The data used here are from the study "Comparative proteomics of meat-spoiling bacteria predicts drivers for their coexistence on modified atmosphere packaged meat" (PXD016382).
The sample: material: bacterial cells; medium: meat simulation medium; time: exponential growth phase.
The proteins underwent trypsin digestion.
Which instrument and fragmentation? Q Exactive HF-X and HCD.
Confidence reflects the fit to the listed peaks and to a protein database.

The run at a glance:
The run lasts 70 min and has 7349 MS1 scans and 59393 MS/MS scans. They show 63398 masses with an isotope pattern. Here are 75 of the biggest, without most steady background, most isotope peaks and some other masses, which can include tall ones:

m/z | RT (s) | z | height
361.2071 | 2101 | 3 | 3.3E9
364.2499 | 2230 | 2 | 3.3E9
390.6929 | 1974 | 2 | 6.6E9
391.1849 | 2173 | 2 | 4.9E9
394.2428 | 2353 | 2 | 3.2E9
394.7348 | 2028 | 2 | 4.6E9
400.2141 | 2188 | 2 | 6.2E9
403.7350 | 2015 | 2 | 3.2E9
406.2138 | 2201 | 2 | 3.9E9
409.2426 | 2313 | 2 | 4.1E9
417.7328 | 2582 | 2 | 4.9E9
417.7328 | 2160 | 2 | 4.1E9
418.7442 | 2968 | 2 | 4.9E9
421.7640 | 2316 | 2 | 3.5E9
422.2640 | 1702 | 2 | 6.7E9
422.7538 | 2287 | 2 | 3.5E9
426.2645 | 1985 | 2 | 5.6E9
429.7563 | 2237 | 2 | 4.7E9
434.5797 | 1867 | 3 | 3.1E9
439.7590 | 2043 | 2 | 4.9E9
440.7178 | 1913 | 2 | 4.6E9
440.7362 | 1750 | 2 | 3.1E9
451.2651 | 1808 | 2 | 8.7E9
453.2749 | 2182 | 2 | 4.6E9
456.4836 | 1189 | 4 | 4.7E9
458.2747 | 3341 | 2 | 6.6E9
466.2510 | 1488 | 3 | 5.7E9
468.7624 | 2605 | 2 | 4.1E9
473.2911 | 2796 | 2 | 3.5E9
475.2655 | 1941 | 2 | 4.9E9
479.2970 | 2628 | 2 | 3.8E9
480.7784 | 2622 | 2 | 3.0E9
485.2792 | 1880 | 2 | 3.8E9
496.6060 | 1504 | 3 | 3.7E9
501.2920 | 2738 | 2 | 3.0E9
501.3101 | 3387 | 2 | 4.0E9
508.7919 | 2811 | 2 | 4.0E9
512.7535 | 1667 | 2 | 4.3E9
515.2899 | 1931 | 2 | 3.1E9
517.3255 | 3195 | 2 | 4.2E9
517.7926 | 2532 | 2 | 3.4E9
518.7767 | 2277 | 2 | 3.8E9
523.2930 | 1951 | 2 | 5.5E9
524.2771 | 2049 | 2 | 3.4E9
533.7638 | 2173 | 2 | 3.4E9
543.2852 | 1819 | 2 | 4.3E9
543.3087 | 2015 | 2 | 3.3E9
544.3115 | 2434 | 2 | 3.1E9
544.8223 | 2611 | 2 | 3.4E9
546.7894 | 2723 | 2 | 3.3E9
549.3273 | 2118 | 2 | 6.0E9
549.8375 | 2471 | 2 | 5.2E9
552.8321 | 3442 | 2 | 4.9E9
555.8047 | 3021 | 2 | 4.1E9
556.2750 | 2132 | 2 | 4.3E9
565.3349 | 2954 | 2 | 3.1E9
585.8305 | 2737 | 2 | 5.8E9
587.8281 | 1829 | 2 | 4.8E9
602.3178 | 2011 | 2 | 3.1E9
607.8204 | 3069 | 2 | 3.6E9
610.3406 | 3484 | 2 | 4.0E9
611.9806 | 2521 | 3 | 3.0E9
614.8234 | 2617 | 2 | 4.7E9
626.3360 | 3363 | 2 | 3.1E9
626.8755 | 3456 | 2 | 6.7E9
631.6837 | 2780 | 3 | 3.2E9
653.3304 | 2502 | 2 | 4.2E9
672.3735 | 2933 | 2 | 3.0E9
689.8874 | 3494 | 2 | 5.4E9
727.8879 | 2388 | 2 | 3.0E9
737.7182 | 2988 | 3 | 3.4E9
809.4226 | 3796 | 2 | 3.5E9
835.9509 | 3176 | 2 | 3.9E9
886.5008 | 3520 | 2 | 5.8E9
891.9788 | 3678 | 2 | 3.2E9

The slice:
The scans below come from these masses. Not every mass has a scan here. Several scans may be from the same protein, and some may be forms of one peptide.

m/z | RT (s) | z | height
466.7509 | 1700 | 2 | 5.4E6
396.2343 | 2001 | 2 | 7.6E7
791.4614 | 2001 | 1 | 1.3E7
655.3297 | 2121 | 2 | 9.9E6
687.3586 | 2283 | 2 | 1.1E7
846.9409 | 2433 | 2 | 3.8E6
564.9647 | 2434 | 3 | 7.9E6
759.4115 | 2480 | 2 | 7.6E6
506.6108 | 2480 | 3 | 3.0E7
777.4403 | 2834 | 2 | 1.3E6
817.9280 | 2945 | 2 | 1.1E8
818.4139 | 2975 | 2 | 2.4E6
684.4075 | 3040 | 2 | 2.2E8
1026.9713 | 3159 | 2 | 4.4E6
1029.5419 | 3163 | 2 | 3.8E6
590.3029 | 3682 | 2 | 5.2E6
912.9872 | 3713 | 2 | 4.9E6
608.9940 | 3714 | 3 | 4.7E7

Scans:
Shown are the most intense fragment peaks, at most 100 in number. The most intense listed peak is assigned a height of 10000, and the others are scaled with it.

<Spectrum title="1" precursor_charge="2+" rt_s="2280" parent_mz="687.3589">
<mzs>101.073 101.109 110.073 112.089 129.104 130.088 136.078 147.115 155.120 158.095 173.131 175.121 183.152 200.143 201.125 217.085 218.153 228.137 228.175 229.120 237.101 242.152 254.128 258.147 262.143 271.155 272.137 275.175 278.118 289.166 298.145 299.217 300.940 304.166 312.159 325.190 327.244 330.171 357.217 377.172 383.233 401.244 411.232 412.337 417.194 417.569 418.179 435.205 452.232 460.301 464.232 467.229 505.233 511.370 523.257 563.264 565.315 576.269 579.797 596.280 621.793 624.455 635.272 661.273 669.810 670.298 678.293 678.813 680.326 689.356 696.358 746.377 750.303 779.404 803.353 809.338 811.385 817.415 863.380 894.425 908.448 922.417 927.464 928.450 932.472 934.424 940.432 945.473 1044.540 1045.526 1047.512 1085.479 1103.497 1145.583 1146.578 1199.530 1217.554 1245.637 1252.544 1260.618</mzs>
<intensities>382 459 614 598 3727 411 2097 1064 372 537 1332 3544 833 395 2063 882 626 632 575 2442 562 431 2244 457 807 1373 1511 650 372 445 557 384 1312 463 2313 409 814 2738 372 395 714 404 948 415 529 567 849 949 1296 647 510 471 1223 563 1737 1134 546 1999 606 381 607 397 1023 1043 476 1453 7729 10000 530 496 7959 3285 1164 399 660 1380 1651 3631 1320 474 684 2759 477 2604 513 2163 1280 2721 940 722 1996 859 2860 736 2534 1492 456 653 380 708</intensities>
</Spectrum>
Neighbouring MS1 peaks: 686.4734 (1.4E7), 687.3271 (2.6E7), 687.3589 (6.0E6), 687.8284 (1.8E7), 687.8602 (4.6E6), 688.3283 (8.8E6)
Sequences that fit:
1. IDTVQAGLAGADDK - 99%
Protein: SPFH domain-containing protein (C122C_1255, A0A9Q3T0J1)
Peak annotations:
ion	m/z
y1	147.115
y2	262.143
y3	377.172
y5	505.233
y6	576.269
y7	689.356
y8	746.377
y9	817.415
y10	945.473
y11	1044.540
y12	1145.583
y13	1260.618
b2	229.120
b3	330.171
y1-H2O	129.104
y1-NH3	130.088
y10-H2O	927.464
y10-NH3	928.450
y10-H2O^2	464.232
b3-H2O	312.159
b4-H2O	411.232
a2	201.125
AGL internal	242.152
Imm-Q	101.073
Imm-K	101.109
Probably co-isolated: KVVLAIDSDEER [z=2] - y1 175.121, b2 228.175, y2 304.166, b3 327.244, b5 511.370, b6 624.455, y5 635.272, y6 750.303, y7 863.380, y8 934.424, y9 1047.512, y10 1146.578

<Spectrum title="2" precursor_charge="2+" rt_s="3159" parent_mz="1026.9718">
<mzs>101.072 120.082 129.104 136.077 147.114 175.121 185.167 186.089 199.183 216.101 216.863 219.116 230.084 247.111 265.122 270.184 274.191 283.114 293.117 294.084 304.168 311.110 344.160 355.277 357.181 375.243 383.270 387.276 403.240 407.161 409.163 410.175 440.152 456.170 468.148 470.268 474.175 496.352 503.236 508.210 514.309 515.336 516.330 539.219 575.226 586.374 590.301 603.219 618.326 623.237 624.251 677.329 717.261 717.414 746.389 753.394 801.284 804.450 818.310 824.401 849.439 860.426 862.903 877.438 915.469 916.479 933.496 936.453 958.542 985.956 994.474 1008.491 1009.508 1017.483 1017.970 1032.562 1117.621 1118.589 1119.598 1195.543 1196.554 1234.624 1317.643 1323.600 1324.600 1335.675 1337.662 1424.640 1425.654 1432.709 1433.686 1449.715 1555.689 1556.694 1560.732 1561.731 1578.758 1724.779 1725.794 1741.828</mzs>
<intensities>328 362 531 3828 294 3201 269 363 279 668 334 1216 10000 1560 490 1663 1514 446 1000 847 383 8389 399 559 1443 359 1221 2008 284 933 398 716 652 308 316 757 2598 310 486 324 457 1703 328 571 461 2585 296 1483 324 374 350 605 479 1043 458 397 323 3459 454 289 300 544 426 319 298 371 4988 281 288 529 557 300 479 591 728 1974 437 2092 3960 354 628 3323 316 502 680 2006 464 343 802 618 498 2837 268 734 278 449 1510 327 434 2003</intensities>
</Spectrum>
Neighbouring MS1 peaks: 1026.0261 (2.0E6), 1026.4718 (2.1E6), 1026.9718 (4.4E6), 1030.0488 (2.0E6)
Sequences that fit:
1. YM[+15.9949]YENTDSVESMAQLVR isolated at M+1 - 99%
Protein: SPFH domain-containing protein (C122C_1255, A0A9Q3T0J1)
Peak annotations:
ion	m/z
y1	175.121
y2	274.191
y3	387.276
y4	515.336
y5	586.374
y6	717.414
y7	804.450
y8	933.496
y9	1032.562
y10	1119.598
y11	1234.624
y12	1335.675
y13	1449.715
y14	1578.758
y15	1741.828
b2	311.110
b3	474.175
b4	603.219
b5	717.261
b6	818.310
y14-NH3	1561.731
y15-NH3^2	862.903
b2-CH4SO	247.111
b3-CH4SO	410.175
b4-CH4SO	539.219
b6-NH3	801.284
a2	283.114
a4	575.226
precursor-CH4SO^2	994.474
NT internal	216.101
YE-CO internal	265.122
YE internal	293.117
YEN internal	407.161
M[+15.9949]YE internal	440.152
YENT internal	508.210
Imm-Q	101.072
Imm-Y	136.077

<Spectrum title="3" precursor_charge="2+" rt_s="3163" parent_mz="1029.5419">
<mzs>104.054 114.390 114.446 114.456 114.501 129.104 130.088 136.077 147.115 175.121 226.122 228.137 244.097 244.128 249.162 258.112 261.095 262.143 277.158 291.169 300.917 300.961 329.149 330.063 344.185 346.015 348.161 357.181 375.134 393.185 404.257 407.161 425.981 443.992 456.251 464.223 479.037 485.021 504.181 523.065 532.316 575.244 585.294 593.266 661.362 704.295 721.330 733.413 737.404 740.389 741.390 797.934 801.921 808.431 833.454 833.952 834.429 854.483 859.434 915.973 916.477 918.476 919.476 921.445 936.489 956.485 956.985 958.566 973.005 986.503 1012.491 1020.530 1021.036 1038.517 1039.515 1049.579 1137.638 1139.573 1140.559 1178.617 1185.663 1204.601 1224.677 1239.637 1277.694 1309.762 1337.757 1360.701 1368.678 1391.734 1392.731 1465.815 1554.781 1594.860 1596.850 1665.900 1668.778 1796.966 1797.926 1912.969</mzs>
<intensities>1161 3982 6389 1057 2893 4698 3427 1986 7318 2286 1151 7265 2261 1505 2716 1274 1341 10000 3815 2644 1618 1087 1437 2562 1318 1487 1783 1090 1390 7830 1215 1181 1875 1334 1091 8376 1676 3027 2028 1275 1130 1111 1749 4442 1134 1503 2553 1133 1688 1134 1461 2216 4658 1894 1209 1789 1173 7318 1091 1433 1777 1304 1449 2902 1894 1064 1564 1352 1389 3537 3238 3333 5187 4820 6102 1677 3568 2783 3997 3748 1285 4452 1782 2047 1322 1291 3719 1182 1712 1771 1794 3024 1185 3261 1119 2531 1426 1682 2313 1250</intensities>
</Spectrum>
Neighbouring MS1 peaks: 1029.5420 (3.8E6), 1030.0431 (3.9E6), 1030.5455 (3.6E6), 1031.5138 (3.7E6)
Sequences that fit:
1. INIDELRPSVSIQEAMDK - 99%
Protein: SPFH domain-containing protein (C122C_1255, A0A9Q3T0J1)
Peak annotations:
ion	m/z
y1	147.115
y2	262.143
y3	393.185
y4	464.223
y5	593.266
y6	721.330
y8	921.445
y11	1204.601
y12	1360.701
y13^2	737.404
y14^2	801.921
y15^2	859.434
y16^2	915.973
y17^2	973.005
b2	228.137
b4	456.251
b5	585.294
b7	854.483
b10	1137.638
b11	1224.677
b12	1337.757
b13	1465.815
b13^2	733.413
b14	1594.860
b14^2	797.934
b15	1665.900
b15^2	833.454
b17^2	956.485
y1-H2O	129.104
y1-NH3	130.088
y6-NH3	704.295
a12	1309.762
precursor-H2O^2	1020.530
precursor-NH3^2	1021.036
QE internal	258.112
QEA internal	329.149
Imm-M	104.054
b15^2 iso1	833.952
y16^2 iso1	916.477
b17^2 iso1	956.985

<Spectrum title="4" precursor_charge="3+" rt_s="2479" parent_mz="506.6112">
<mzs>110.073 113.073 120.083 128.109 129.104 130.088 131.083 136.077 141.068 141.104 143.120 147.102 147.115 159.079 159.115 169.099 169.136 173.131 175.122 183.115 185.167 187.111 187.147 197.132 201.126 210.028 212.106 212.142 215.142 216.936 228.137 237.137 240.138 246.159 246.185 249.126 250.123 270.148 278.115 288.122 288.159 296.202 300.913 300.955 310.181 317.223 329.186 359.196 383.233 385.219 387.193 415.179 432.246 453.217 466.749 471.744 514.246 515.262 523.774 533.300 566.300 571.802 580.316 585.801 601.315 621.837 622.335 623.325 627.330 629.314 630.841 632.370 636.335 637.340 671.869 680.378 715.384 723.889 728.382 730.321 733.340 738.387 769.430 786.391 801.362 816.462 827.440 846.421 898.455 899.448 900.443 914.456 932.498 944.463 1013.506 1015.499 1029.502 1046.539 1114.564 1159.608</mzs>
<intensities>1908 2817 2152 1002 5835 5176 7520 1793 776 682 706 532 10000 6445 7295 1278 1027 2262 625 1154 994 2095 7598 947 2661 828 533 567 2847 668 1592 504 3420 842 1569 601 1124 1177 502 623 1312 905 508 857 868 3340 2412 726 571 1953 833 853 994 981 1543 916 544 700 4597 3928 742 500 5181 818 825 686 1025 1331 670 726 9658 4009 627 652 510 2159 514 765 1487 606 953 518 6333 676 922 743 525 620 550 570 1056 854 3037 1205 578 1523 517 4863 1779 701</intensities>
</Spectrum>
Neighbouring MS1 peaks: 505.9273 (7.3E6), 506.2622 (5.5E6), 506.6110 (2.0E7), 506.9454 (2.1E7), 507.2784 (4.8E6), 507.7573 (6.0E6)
Sequences that fit:
1. ASVTLNYHVTDAVK - 99%
Protein: SPFH domain-containing protein (C122C_1255, A0A9Q3T0J1)
Peak annotations:
ion	m/z
y1	147.115
y2	246.185
y3	317.223
y3^2	159.115
y4	432.246
y5	533.300
y6	632.370
y7	769.430
y7^2	385.219
y8	932.498
y8^2	466.749
y9	1046.539
y9^2	523.774
y10^2	580.316
y11^2	630.841
y12^2	680.378
y13^2	723.889
b2	159.079
b4	359.196
y1-H2O	129.104
y1-NH3	130.088
y9-NH3^2	515.262
y10-NH3^2	571.802
y11-H2O^2	621.837
y12-NH3^2	671.869
y13-NH3^2	715.384
b2-H2O	141.068
b3-H2O	240.138
a2	131.083
SV-H2O internal	169.099
VT-CO internal	173.131
VT-H2O internal	183.115
SV internal	187.111
TL-CO internal	187.147
TL-H2O internal	197.132
VT internal	201.126
TL internal	215.142
LN internal	228.137
HV internal	237.137
NY-CO internal	250.123
SVT-H2O internal	270.148
NY internal	278.115
TDA internal	288.122
SVT internal	288.159
TLN internal	329.186
VTDA internal	387.193
NYH internal	415.179
HVTD internal	453.217
NYHV internal	514.246
Imm-H	110.073
Imm-Y	136.077
y11-H2O^2 iso1	622.335

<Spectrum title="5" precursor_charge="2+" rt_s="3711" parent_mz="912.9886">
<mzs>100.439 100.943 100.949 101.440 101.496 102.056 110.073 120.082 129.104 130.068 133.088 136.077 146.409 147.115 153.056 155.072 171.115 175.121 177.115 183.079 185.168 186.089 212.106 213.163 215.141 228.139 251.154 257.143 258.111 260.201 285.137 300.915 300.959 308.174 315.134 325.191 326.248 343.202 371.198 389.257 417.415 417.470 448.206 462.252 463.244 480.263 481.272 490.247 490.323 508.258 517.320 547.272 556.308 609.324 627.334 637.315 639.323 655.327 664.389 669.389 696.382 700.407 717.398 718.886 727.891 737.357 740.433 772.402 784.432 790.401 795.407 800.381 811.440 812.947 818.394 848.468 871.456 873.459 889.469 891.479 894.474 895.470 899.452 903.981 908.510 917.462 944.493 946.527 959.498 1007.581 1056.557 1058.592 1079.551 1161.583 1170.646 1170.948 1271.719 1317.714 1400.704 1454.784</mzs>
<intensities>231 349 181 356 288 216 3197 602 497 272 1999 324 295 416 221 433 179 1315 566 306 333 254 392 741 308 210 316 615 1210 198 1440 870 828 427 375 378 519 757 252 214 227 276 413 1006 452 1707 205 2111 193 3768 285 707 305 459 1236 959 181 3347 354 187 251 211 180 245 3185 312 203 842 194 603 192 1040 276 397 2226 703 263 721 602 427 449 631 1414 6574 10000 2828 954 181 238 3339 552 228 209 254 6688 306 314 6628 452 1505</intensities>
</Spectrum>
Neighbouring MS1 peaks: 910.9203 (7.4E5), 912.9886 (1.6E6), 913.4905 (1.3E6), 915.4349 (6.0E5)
Sequences that fit:
1. EAGLHFYVPFFQTIR - 99%
Protein: SPFH domain-containing protein (C122C_1255, A0A9Q3T0J1)
Peak annotations:
ion	m/z
y1	175.121
y3	389.257
y4	517.320
y5	664.389
y7	908.510
y8	1007.581
y9	1170.646
y10	1317.714
y11	1454.784
y11^2	727.891
y12^2	784.432
y13^2	812.947
y14^2	848.468
b3	258.111
b4	371.198
b5	508.258
b6	655.327
b7	818.394
b8	917.462
b10	1161.583
y7-NH3	891.479
y11-H2O^2	718.886
b2-H2O	183.079
b5-H2O	490.247
b6-H2O	637.315
b7-H2O	800.381
b8-H2O	899.452
a1	102.056
a4	343.202
a5	480.263
a6	627.334
a7	790.401
a8	889.469
precursor-H2O^2	903.981
GL internal	171.115
TI internal	215.141
LH internal	251.154
HF-CO internal	257.143
HF internal	285.137
GLH internal	308.174
HFY internal	448.206
HFYV internal	547.272
Imm-H	110.073
Imm-F	120.082
Imm-Y	136.077

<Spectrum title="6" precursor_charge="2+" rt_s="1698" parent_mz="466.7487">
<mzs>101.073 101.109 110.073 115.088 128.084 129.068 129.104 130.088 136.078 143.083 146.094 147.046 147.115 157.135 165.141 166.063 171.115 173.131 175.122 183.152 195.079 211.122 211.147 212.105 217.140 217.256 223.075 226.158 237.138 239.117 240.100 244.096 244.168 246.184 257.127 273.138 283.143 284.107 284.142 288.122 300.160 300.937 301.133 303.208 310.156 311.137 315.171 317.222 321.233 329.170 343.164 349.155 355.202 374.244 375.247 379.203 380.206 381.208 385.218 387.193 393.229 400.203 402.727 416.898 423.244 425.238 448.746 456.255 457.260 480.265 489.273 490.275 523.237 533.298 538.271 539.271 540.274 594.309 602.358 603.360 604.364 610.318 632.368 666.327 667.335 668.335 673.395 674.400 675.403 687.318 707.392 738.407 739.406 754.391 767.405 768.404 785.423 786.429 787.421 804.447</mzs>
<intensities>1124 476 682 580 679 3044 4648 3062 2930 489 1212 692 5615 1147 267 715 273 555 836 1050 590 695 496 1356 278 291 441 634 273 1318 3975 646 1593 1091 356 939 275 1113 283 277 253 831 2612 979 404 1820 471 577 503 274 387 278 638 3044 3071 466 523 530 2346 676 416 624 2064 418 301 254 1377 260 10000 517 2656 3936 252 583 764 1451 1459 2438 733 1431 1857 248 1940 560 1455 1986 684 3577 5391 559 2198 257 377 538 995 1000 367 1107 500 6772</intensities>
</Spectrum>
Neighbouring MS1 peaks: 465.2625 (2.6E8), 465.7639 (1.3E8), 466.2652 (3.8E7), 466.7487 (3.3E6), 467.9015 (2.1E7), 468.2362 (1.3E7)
Compared with scan 4, the neutral mass is about 585.33 Da lighter. Shared peaks include scan 4's y1, y2, y3, y5, y6 and y7^2.
Sequences that fit:
1. YHVTDAVK - 99%
Protein: SPFH domain-containing protein (C122C_1255, A0A9Q3T0J1)
Peak annotations:
ion	m/z
y1	147.115
y2	246.184
y3	317.222
y5	533.298
y6	632.368
y7^2	385.218
b2	301.133
b3	400.203
b6	687.318
y1-H2O	129.104
y1-NH3	130.088
a2	273.138
Imm-K	101.109
Imm-H	110.073
Imm-Y	136.078

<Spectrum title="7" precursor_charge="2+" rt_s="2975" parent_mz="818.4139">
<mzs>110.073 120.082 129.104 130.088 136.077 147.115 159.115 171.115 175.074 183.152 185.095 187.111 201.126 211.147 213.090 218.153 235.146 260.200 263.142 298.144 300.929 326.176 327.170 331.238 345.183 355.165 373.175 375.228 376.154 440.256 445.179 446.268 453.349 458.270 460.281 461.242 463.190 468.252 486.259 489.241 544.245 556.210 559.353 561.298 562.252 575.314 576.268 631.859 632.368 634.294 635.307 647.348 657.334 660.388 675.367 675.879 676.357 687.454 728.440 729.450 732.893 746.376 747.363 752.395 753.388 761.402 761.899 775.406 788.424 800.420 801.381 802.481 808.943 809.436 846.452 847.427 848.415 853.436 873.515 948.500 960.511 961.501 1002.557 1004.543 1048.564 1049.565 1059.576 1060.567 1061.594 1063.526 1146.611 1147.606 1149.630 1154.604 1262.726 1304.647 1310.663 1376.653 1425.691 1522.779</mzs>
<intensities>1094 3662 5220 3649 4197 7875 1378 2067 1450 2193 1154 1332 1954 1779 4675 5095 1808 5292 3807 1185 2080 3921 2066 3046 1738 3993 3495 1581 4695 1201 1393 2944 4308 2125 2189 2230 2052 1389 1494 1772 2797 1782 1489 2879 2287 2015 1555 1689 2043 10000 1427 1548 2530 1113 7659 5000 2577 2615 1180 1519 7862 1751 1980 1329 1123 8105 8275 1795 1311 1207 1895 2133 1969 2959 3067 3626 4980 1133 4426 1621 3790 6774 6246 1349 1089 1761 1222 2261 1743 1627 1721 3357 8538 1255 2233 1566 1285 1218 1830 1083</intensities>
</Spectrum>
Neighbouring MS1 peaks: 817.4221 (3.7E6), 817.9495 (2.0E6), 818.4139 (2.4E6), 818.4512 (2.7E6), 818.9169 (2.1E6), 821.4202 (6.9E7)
Sequences that fit:
1. LPDYSVITADN[+0.9840]ADIK - 90%
Protein: SPFH domain-containing protein (C122C_1255, A0A9Q3T0J1)
Peak annotations:
ion	m/z
y1	147.115
y2	260.200
y3	375.228
y4	446.268
y5	561.298
y7	747.363
y8	848.415
y9	961.501
y10	1060.567
y11	1147.606
y12	1310.663
y13	1425.691
b2	211.147
b3	326.176
b4	489.241
b5	576.268
b7	788.424
b9	960.511
b13	1376.653
y1-H2O	129.104
y1-NH3	130.088
b6-H2O	657.334
a2	183.152
PDY internal	376.154
PDYS internal	463.190
Imm-Y	136.077

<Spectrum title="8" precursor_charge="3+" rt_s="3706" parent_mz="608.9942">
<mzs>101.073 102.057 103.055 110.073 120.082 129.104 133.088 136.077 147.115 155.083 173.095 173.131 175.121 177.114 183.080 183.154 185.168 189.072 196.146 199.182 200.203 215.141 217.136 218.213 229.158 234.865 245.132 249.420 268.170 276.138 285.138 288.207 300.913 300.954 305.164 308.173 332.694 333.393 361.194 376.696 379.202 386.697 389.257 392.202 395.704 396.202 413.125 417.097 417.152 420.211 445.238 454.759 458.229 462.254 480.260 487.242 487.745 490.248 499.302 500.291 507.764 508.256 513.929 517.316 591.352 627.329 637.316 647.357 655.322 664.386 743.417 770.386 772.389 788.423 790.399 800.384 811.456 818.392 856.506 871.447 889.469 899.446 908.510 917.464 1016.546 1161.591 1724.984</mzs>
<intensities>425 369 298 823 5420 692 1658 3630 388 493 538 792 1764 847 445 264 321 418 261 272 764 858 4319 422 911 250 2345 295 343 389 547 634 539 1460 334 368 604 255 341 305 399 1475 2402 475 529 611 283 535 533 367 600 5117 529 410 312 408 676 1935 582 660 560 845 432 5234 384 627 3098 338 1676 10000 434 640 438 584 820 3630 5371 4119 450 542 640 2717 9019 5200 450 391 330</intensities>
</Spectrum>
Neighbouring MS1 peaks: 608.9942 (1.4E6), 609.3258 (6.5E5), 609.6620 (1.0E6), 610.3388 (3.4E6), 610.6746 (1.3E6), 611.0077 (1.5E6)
Same neutral mass as scan 5, in a different charge state and at about the same time. The peaks in common include that scan's b7, b8, b10, y1, y3, y4, y5 and y7.
Sequences that fit:
1. EAGLHFYVPFFQTIR - 99%
Protein: SPFH domain-containing protein (C122C_1255, A0A9Q3T0J1)
Peak annotations:
ion	m/z
y1	175.121
y2	288.207
y3	389.257
y4	517.316
y5	664.386
y5^2	332.694
y6	811.456
y7	908.510
y7^2	454.759
b5	508.256
b6	655.322
b7	818.392
b8	917.464
b9^2	507.764
b10	1161.591
y4-H2O	499.302
y4-NH3	500.291
y5-NH3	647.357
b2-H2O	183.080
b5-H2O	490.248
b6-H2O	637.316
b7-H2O	800.384
b8-H2O	899.446
a1	102.057
a2	173.095
a5	480.260
a6	627.329
a7	790.399
a8	889.469
TI internal	215.141
PF-CO internal	217.136
PF internal	245.132
FQ internal	276.138
HF internal	285.138
PFF internal	392.202
Imm-Q	101.073
Imm-H	110.073
Imm-F	120.082
Imm-Y	136.077

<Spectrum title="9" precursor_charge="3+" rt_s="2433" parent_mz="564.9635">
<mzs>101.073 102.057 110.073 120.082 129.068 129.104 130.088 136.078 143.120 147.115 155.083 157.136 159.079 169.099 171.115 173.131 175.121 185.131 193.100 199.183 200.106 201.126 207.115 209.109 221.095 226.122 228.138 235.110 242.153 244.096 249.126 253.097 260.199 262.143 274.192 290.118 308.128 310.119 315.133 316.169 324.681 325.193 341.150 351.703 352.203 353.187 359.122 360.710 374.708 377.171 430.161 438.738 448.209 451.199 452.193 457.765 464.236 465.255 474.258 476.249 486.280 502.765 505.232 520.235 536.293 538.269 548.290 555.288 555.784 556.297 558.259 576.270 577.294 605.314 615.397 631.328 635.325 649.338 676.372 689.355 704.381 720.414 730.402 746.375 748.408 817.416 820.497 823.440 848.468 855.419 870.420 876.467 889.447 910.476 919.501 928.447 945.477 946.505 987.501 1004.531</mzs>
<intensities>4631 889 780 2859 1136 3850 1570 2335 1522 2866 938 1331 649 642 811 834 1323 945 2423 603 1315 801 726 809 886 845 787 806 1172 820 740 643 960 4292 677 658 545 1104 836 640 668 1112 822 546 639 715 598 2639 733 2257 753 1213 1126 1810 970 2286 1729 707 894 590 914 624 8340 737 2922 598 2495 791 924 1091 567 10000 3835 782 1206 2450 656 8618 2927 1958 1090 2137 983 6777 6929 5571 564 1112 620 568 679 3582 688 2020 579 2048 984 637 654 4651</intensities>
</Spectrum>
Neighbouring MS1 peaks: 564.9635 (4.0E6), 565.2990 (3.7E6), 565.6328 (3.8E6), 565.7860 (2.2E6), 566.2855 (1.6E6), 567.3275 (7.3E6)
Relative to scan 1, this peptide measures about 319.17 Da heavier. The peaks in common include scan 1's y2, y3, y5, y6, y7, y8, y9 and y10. Shifted by that mass: scan 1's b2 to 548.290 (b4 here), b3 to 649.338 (b5 here).
Sequences that fit:
1. YRIDTVQAGLAGADDK - 99%
Protein: SPFH domain-containing protein (C122C_1255, A0A9Q3T0J1)
Peak annotations:
ion	m/z
y1	147.115
y2	262.143
y3	377.171
y4	448.209
y5	505.232
y6	576.270
y7	689.355
y8	746.375
y9	817.416
y10	945.477
b4	548.290
b5	649.338
b6	748.408
b6^2	374.708
b7	876.467
b7^2	438.738
b8^2	474.258
b9	1004.531
b9^2	502.765
y1-H2O	129.104
y1-NH3	130.088
y6-H2O	558.259
y10-NH3	928.447
y10-H2O^2	464.236
b5-H2O	631.328
b5-H2O^2	316.169
b6-H2O	730.402
b8-H2O^2	465.255
b9-NH3	987.501
a6	720.414
a7	848.468
AG internal	129.068
GL-CO internal	143.120
LA-CO internal	157.136
GL internal	171.115
TV-CO internal	173.131
LA internal	185.131
QA internal	200.106
TV internal	201.126
VQ internal	228.138
AGL internal	242.153
GAD internal	244.096
AGAD internal	315.133
GADD internal	359.122
Imm-Q	101.073
Imm-Y	136.078

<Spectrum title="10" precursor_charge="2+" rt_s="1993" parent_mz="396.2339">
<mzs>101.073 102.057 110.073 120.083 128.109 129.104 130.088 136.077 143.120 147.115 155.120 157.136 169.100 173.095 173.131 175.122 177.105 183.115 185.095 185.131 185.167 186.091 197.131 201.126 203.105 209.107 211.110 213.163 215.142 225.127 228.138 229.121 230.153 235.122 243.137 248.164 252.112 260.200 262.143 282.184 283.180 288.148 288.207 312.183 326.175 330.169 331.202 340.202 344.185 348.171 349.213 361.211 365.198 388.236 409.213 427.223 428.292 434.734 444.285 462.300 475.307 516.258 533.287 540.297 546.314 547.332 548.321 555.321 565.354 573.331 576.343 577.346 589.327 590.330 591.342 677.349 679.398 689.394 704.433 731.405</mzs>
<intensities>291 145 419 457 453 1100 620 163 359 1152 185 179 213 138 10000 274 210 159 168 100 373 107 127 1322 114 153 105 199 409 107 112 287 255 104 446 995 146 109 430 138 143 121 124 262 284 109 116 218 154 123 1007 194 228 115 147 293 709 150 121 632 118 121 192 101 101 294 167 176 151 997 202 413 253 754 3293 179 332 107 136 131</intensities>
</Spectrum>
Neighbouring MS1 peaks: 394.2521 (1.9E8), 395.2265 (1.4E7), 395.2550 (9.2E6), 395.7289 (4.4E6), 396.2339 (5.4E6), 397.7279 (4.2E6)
Sequences that fit:
1. SIELTTK - 95%
Protein: SPFH domain-containing protein (C122C_1255, A0A9Q3T0J1)
Peak annotations:
ion	m/z
y1	147.115
y2	248.164
y3	349.213
y4	462.300
y5	591.342
y6	704.433
b2	201.126
b3	330.169
y1-H2O	129.104
y1-NH3	130.088
y2-H2O	230.153
y3-H2O	331.202
y4-H2O	444.285
y5-H2O	573.331
b2-H2O	183.115
a2	173.131
TT-H2O internal	185.095
LT-H2O internal	197.131
TT internal	203.105
LT internal	215.142
IE-H2O internal	225.127
IE internal	243.137
ELT-H2O internal	326.175
ELT internal	344.185
Imm-E	102.057

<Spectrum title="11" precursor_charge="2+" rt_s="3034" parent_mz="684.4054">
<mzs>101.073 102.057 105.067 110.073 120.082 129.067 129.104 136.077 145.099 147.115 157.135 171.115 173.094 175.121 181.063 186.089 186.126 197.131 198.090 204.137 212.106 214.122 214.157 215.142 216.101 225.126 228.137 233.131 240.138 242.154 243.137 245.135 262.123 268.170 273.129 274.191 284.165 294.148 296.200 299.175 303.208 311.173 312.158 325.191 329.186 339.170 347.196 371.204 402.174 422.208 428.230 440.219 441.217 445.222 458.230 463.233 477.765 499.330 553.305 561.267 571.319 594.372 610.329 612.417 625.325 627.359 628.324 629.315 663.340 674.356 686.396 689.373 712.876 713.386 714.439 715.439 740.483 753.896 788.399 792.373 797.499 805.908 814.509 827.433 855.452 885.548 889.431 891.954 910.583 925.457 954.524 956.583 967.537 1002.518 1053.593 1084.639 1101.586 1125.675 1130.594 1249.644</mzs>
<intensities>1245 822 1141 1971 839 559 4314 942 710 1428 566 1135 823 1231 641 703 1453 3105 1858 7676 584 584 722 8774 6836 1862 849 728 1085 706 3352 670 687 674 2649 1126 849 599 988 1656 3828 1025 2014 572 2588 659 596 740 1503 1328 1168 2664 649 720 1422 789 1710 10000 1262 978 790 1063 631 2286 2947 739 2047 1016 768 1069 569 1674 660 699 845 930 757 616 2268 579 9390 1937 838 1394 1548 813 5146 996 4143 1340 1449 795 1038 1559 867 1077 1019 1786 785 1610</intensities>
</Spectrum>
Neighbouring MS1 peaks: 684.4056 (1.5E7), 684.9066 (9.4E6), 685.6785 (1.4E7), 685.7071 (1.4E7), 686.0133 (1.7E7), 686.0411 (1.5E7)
Sequences that fit:
1. EISQLGQLPVVGK - 99%
Protein: SPFH domain-containing protein (C122C_1255, A0A9Q3T0J1)
Peak annotations:
ion	m/z
y1	147.115
y2	204.137
y3	303.208
y5	499.330
y6	612.417
y7	740.483
y8	797.499
y9	910.583
y11	1125.675
b2	243.137
b4	458.230
b5	571.319
y1-H2O	129.104
y2-H2O	186.126
b2-H2O	225.126
b3-H2O	312.158
b4-H2O	440.219
b5-H2O	553.305
b6-H2O	610.329
a1	102.057
a2	215.142
PVV internal	296.200
QLG internal	299.175
ISQ-H2O internal	311.173
ISQ internal	329.186
Imm-Q	101.073

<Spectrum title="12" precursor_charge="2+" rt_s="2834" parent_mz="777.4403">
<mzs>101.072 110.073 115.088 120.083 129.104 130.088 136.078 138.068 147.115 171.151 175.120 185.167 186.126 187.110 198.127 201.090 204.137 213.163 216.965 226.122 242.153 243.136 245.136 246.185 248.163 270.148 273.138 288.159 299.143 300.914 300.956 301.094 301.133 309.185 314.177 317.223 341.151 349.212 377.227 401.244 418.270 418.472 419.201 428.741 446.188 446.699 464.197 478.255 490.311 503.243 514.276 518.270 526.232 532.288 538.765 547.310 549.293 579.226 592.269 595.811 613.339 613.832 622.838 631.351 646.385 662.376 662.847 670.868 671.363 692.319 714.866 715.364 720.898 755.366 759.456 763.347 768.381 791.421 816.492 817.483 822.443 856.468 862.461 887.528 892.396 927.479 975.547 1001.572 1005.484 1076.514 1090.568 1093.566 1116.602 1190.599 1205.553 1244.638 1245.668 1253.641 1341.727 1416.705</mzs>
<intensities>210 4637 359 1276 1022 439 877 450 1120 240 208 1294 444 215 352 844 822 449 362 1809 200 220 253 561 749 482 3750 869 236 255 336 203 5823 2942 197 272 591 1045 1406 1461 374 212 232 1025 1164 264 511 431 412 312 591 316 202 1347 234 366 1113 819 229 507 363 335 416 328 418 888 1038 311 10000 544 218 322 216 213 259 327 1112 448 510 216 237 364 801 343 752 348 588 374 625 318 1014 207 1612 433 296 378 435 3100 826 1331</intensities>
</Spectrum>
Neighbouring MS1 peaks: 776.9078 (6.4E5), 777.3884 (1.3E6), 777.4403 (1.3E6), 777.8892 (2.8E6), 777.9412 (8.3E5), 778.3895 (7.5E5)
Sequences that fit:
1. IVPQN[+0.9840]NAGLVETLGK - 90%
2. IVPQNN[+0.9840]AGLVETLGK - 10%
Protein: SPFH domain-containing protein (C122C_1255, A0A9Q3T0J1)
Peak annotations (best match):
ion	m/z
y1	147.115
y2	204.137
y3	317.223
y4	418.270
y5	547.310
y6	646.385
y8	816.492
y9	887.528
y10	1001.572
y11	1116.602
y12^2	622.838
y13	1341.727
y13^2	671.363
y14^2	720.898
b2	213.163
y1-H2O	129.104
y1-NH3	130.088
y2-H2O	186.126
y2-NH3	187.110
y4-NH3	401.244
y12-H2O^2	613.832
y13-NH3^2	662.847
a2	185.167
AGL internal	242.153
PQN[+0.9840] internal	341.151
PQN[+0.9840]NA internal	526.232
Imm-Q	101.072

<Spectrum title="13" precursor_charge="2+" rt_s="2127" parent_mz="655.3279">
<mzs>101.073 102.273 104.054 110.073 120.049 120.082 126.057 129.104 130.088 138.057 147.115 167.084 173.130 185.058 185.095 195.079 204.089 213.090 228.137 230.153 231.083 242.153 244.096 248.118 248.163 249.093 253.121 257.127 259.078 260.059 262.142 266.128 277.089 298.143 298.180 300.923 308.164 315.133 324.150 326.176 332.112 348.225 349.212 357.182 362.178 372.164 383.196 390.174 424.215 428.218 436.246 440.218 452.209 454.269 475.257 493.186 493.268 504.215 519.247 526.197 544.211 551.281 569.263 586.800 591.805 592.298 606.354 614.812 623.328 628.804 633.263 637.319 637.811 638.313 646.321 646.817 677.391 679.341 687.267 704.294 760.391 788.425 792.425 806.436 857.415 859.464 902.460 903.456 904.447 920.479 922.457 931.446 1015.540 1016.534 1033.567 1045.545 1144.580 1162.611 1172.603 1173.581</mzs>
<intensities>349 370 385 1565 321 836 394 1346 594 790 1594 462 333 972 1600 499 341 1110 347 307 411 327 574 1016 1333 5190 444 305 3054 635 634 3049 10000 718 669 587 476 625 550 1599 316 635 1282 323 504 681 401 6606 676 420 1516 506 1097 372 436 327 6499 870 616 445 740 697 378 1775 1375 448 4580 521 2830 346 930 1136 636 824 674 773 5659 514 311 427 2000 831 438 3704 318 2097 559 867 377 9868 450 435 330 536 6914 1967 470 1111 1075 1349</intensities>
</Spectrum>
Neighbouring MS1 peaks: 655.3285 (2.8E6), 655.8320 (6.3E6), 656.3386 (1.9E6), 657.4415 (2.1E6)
Sequences that fit:
1. M[+15.9949]ELNEALGSTTK - 99%
Protein: SPFH domain-containing protein (C122C_1255, A0A9Q3T0J1)
Peak annotations:
ion	m/z
y1	147.115
y2	248.163
y3	349.212
y4	436.246
y5	493.268
y6	606.354
y7	677.391
y8	806.436
y9	920.479
y10	1033.567
y11	1162.611
b2	277.089
b3	390.174
b4	504.215
b5	633.263
b6	704.294
y1-H2O	129.104
y1-NH3	130.088
y2-H2O	230.153
y5-H2O	475.257
y8-H2O	788.425
y9-NH3	903.456
y10-NH3	1016.534
b2-CH4SO	213.090
b2-H2O	259.078
b3-CH4SO	326.176
b3-H2O	372.164
b4-CH4SO	440.218
b5-CH4SO	569.263
a1	120.049
a2	249.093
a3	362.178
precursor-CH4SO^2	623.328
precursor-H2O^2	646.321
precursor-NH3^2	646.817
LN internal	228.137
ALG internal	242.153
NE internal	244.096
NEA internal	315.133
ELN internal	357.182
LNEA internal	428.218
Imm-M	104.054
Probably co-isolated: GAHWVGAIQEDK [z=2] - y2 262.142, b3 266.128, b4 452.209, y4 519.247, b5 551.281, b7 679.341, y7 760.391, b8 792.425, y8 859.464, y9 1045.545

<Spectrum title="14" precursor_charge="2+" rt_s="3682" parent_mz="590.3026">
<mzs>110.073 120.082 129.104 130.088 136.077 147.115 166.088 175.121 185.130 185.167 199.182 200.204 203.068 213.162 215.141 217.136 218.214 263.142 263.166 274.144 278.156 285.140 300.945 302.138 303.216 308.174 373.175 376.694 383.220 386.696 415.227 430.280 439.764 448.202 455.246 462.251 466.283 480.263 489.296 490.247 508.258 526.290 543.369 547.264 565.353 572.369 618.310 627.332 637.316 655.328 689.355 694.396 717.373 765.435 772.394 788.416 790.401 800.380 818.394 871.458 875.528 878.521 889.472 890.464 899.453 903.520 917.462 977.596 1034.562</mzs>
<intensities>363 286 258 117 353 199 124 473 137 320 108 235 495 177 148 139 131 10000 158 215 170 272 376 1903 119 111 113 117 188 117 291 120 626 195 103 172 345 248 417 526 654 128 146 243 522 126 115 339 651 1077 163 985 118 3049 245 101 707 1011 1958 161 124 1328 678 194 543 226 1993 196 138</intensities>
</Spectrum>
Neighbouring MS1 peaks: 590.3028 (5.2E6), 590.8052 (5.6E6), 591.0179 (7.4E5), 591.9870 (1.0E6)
Relative to scan 8, the neutral mass is about 645.37 Da lighter. Recurring here: that scan's b5, b6, b7 and b8. Shifted by that mass: scan 8's y6 to 166.088 (y1 here), y7 to 263.142 (y2 here).
Sequences that fit:
1. EAGLHFYVPF - 99%
Protein: SPFH domain-containing protein (C122C_1255, A0A9Q3T0J1)
Peak annotations:
ion	m/z
y1	166.088
y2	263.142
b5	508.258
b6	655.328
b7	818.394
b8	917.462
b5-H2O	490.247
b6-H2O	637.316
b7-H2O	800.380
b8-H2O	899.453
a5	480.263
a6	627.332
a7	790.401
a8	889.472
HF internal	285.140
GLH internal	308.174
HFY internal	448.202
GLHF internal	455.246
Imm-H	110.073
Imm-F	120.082
Imm-Y	136.077

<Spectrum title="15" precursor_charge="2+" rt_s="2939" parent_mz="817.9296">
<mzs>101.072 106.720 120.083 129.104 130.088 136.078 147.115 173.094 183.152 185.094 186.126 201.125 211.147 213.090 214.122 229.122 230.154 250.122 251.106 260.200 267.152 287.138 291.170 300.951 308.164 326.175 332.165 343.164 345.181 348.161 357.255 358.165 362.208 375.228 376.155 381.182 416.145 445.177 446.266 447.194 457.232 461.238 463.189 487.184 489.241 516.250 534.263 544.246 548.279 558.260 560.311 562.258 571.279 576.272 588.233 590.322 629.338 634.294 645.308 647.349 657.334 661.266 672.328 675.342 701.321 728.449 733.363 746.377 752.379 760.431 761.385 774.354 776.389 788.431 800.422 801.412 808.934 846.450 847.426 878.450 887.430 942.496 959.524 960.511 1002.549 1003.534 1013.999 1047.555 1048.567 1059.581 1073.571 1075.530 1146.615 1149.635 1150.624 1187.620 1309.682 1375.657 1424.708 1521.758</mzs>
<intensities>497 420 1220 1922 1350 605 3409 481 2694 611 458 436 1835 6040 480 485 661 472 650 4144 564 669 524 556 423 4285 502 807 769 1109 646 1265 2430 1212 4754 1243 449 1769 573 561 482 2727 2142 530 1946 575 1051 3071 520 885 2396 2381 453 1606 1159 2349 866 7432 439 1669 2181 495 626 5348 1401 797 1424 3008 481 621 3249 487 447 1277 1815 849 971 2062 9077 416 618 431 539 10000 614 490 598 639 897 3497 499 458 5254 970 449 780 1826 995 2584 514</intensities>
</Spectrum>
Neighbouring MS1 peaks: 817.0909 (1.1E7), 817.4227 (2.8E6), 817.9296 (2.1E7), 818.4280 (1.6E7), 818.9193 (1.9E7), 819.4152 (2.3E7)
Compared with scan 7, the neutral mass is about 0.97 Da lighter. Shared peaks include that scan's b4, b5, b7, b9, y1, y2, y3 and y4. Shifted by that mass: that scan's b13 to 1375.657, y7 to 746.377, y10 to 1059.581, y11 to 1146.615, y12 to 1309.682.
Sequences that fit:
1. LPDYSVITADNADIK - 99%
Protein: SPFH domain-containing protein (C122C_1255, A0A9Q3T0J1)
Peak annotations:
ion	m/z
y1	147.115
y2	260.200
y3	375.228
y4	446.266
y5	560.311
y7	746.377
y8	847.426
y10	1059.581
y11	1146.615
y12	1309.682
y13	1424.708
y14	1521.758
y14^2	761.385
b2	211.147
b3	326.175
b4	489.241
b5	576.272
b6	675.342
b7	788.431
b9	960.511
b13	1375.657
y1-H2O	129.104
y1-NH3	130.088
y14-H2O^2	752.379
b3-H2O	308.164
b5-H2O	558.260
b6-H2O	657.334
b9-H2O	942.496
a2	183.152
a5	548.279
a6	647.349
a7	760.431
TA internal	173.094
PD-CO internal	185.094
DI-CO internal	201.125
PD internal	213.090
DI internal	229.122
YS internal	251.106
PDY internal	376.155
DNAD internal	416.145
PDYS internal	463.189
PDYSV internal	562.258
Imm-Y	136.078

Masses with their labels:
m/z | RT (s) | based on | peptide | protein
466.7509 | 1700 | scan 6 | YHVTDAVK | SPFH domain-containing protein (A0A9Q3T0J1)
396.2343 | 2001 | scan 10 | SIELTTK | SPFH domain-containing protein (A0A9Q3T0J1)
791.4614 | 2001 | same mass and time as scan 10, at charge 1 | SIELTTK | SPFH domain-containing protein (A0A9Q3T0J1)
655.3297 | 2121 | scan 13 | M[+15.9949]ELNEALGSTTK | SPFH domain-containing protein (A0A9Q3T0J1)
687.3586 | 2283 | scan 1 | IDTVQAGLAGADDK | SPFH domain-containing protein (A0A9Q3T0J1)
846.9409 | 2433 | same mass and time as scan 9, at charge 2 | YRIDTVQAGLAGADDK | SPFH domain-containing protein (A0A9Q3T0J1)
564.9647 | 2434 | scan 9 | YRIDTVQAGLAGADDK | SPFH domain-containing protein (A0A9Q3T0J1)
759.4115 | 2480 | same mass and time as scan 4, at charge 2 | ASVTLNYHVTDAVK | SPFH domain-containing protein (A0A9Q3T0J1)
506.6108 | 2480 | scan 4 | ASVTLNYHVTDAVK | SPFH domain-containing protein (A0A9Q3T0J1)
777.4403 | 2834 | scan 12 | IVPQN[+0.9840]NAGLVETLGK (site uncertain) | SPFH domain-containing protein (A0A9Q3T0J1)
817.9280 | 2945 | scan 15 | LPDYSVITADNADIK | SPFH domain-containing protein (A0A9Q3T0J1)
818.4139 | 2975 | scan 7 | LPDYSVITADN[+0.9840]ADIK | SPFH domain-containing protein (A0A9Q3T0J1)
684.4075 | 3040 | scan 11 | EISQLGQLPVVGK | SPFH domain-containing protein (A0A9Q3T0J1)
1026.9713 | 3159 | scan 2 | YM[+15.9949]YENTDSVESMAQLVR isolated at M+1 | SPFH domain-containing protein (A0A9Q3T0J1)
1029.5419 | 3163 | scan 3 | INIDELRPSVSIQEAMDK | SPFH domain-containing protein (A0A9Q3T0J1)
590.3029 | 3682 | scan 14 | EAGLHFYVPF | SPFH domain-containing protein (A0A9Q3T0J1)
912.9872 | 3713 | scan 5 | EAGLHFYVPFFQTIR | SPFH domain-containing protein (A0A9Q3T0J1)
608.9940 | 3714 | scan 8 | EAGLHFYVPFFQTIR | SPFH domain-containing protein (A0A9Q3T0J1)

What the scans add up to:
- Scans 1, 2, 3, 4, 5, 6, 7, 8, 9, 10, 11, 12, 13, 14 and 15: 13 peptides of SPFH domain-containing protein (C122C_1255, A0A9Q3T0J1). These scans cover residues 6-20, 26-40, 51-96, 106-117, 140-157, 178-184, 210-225 and 252-264 of its 271 residues.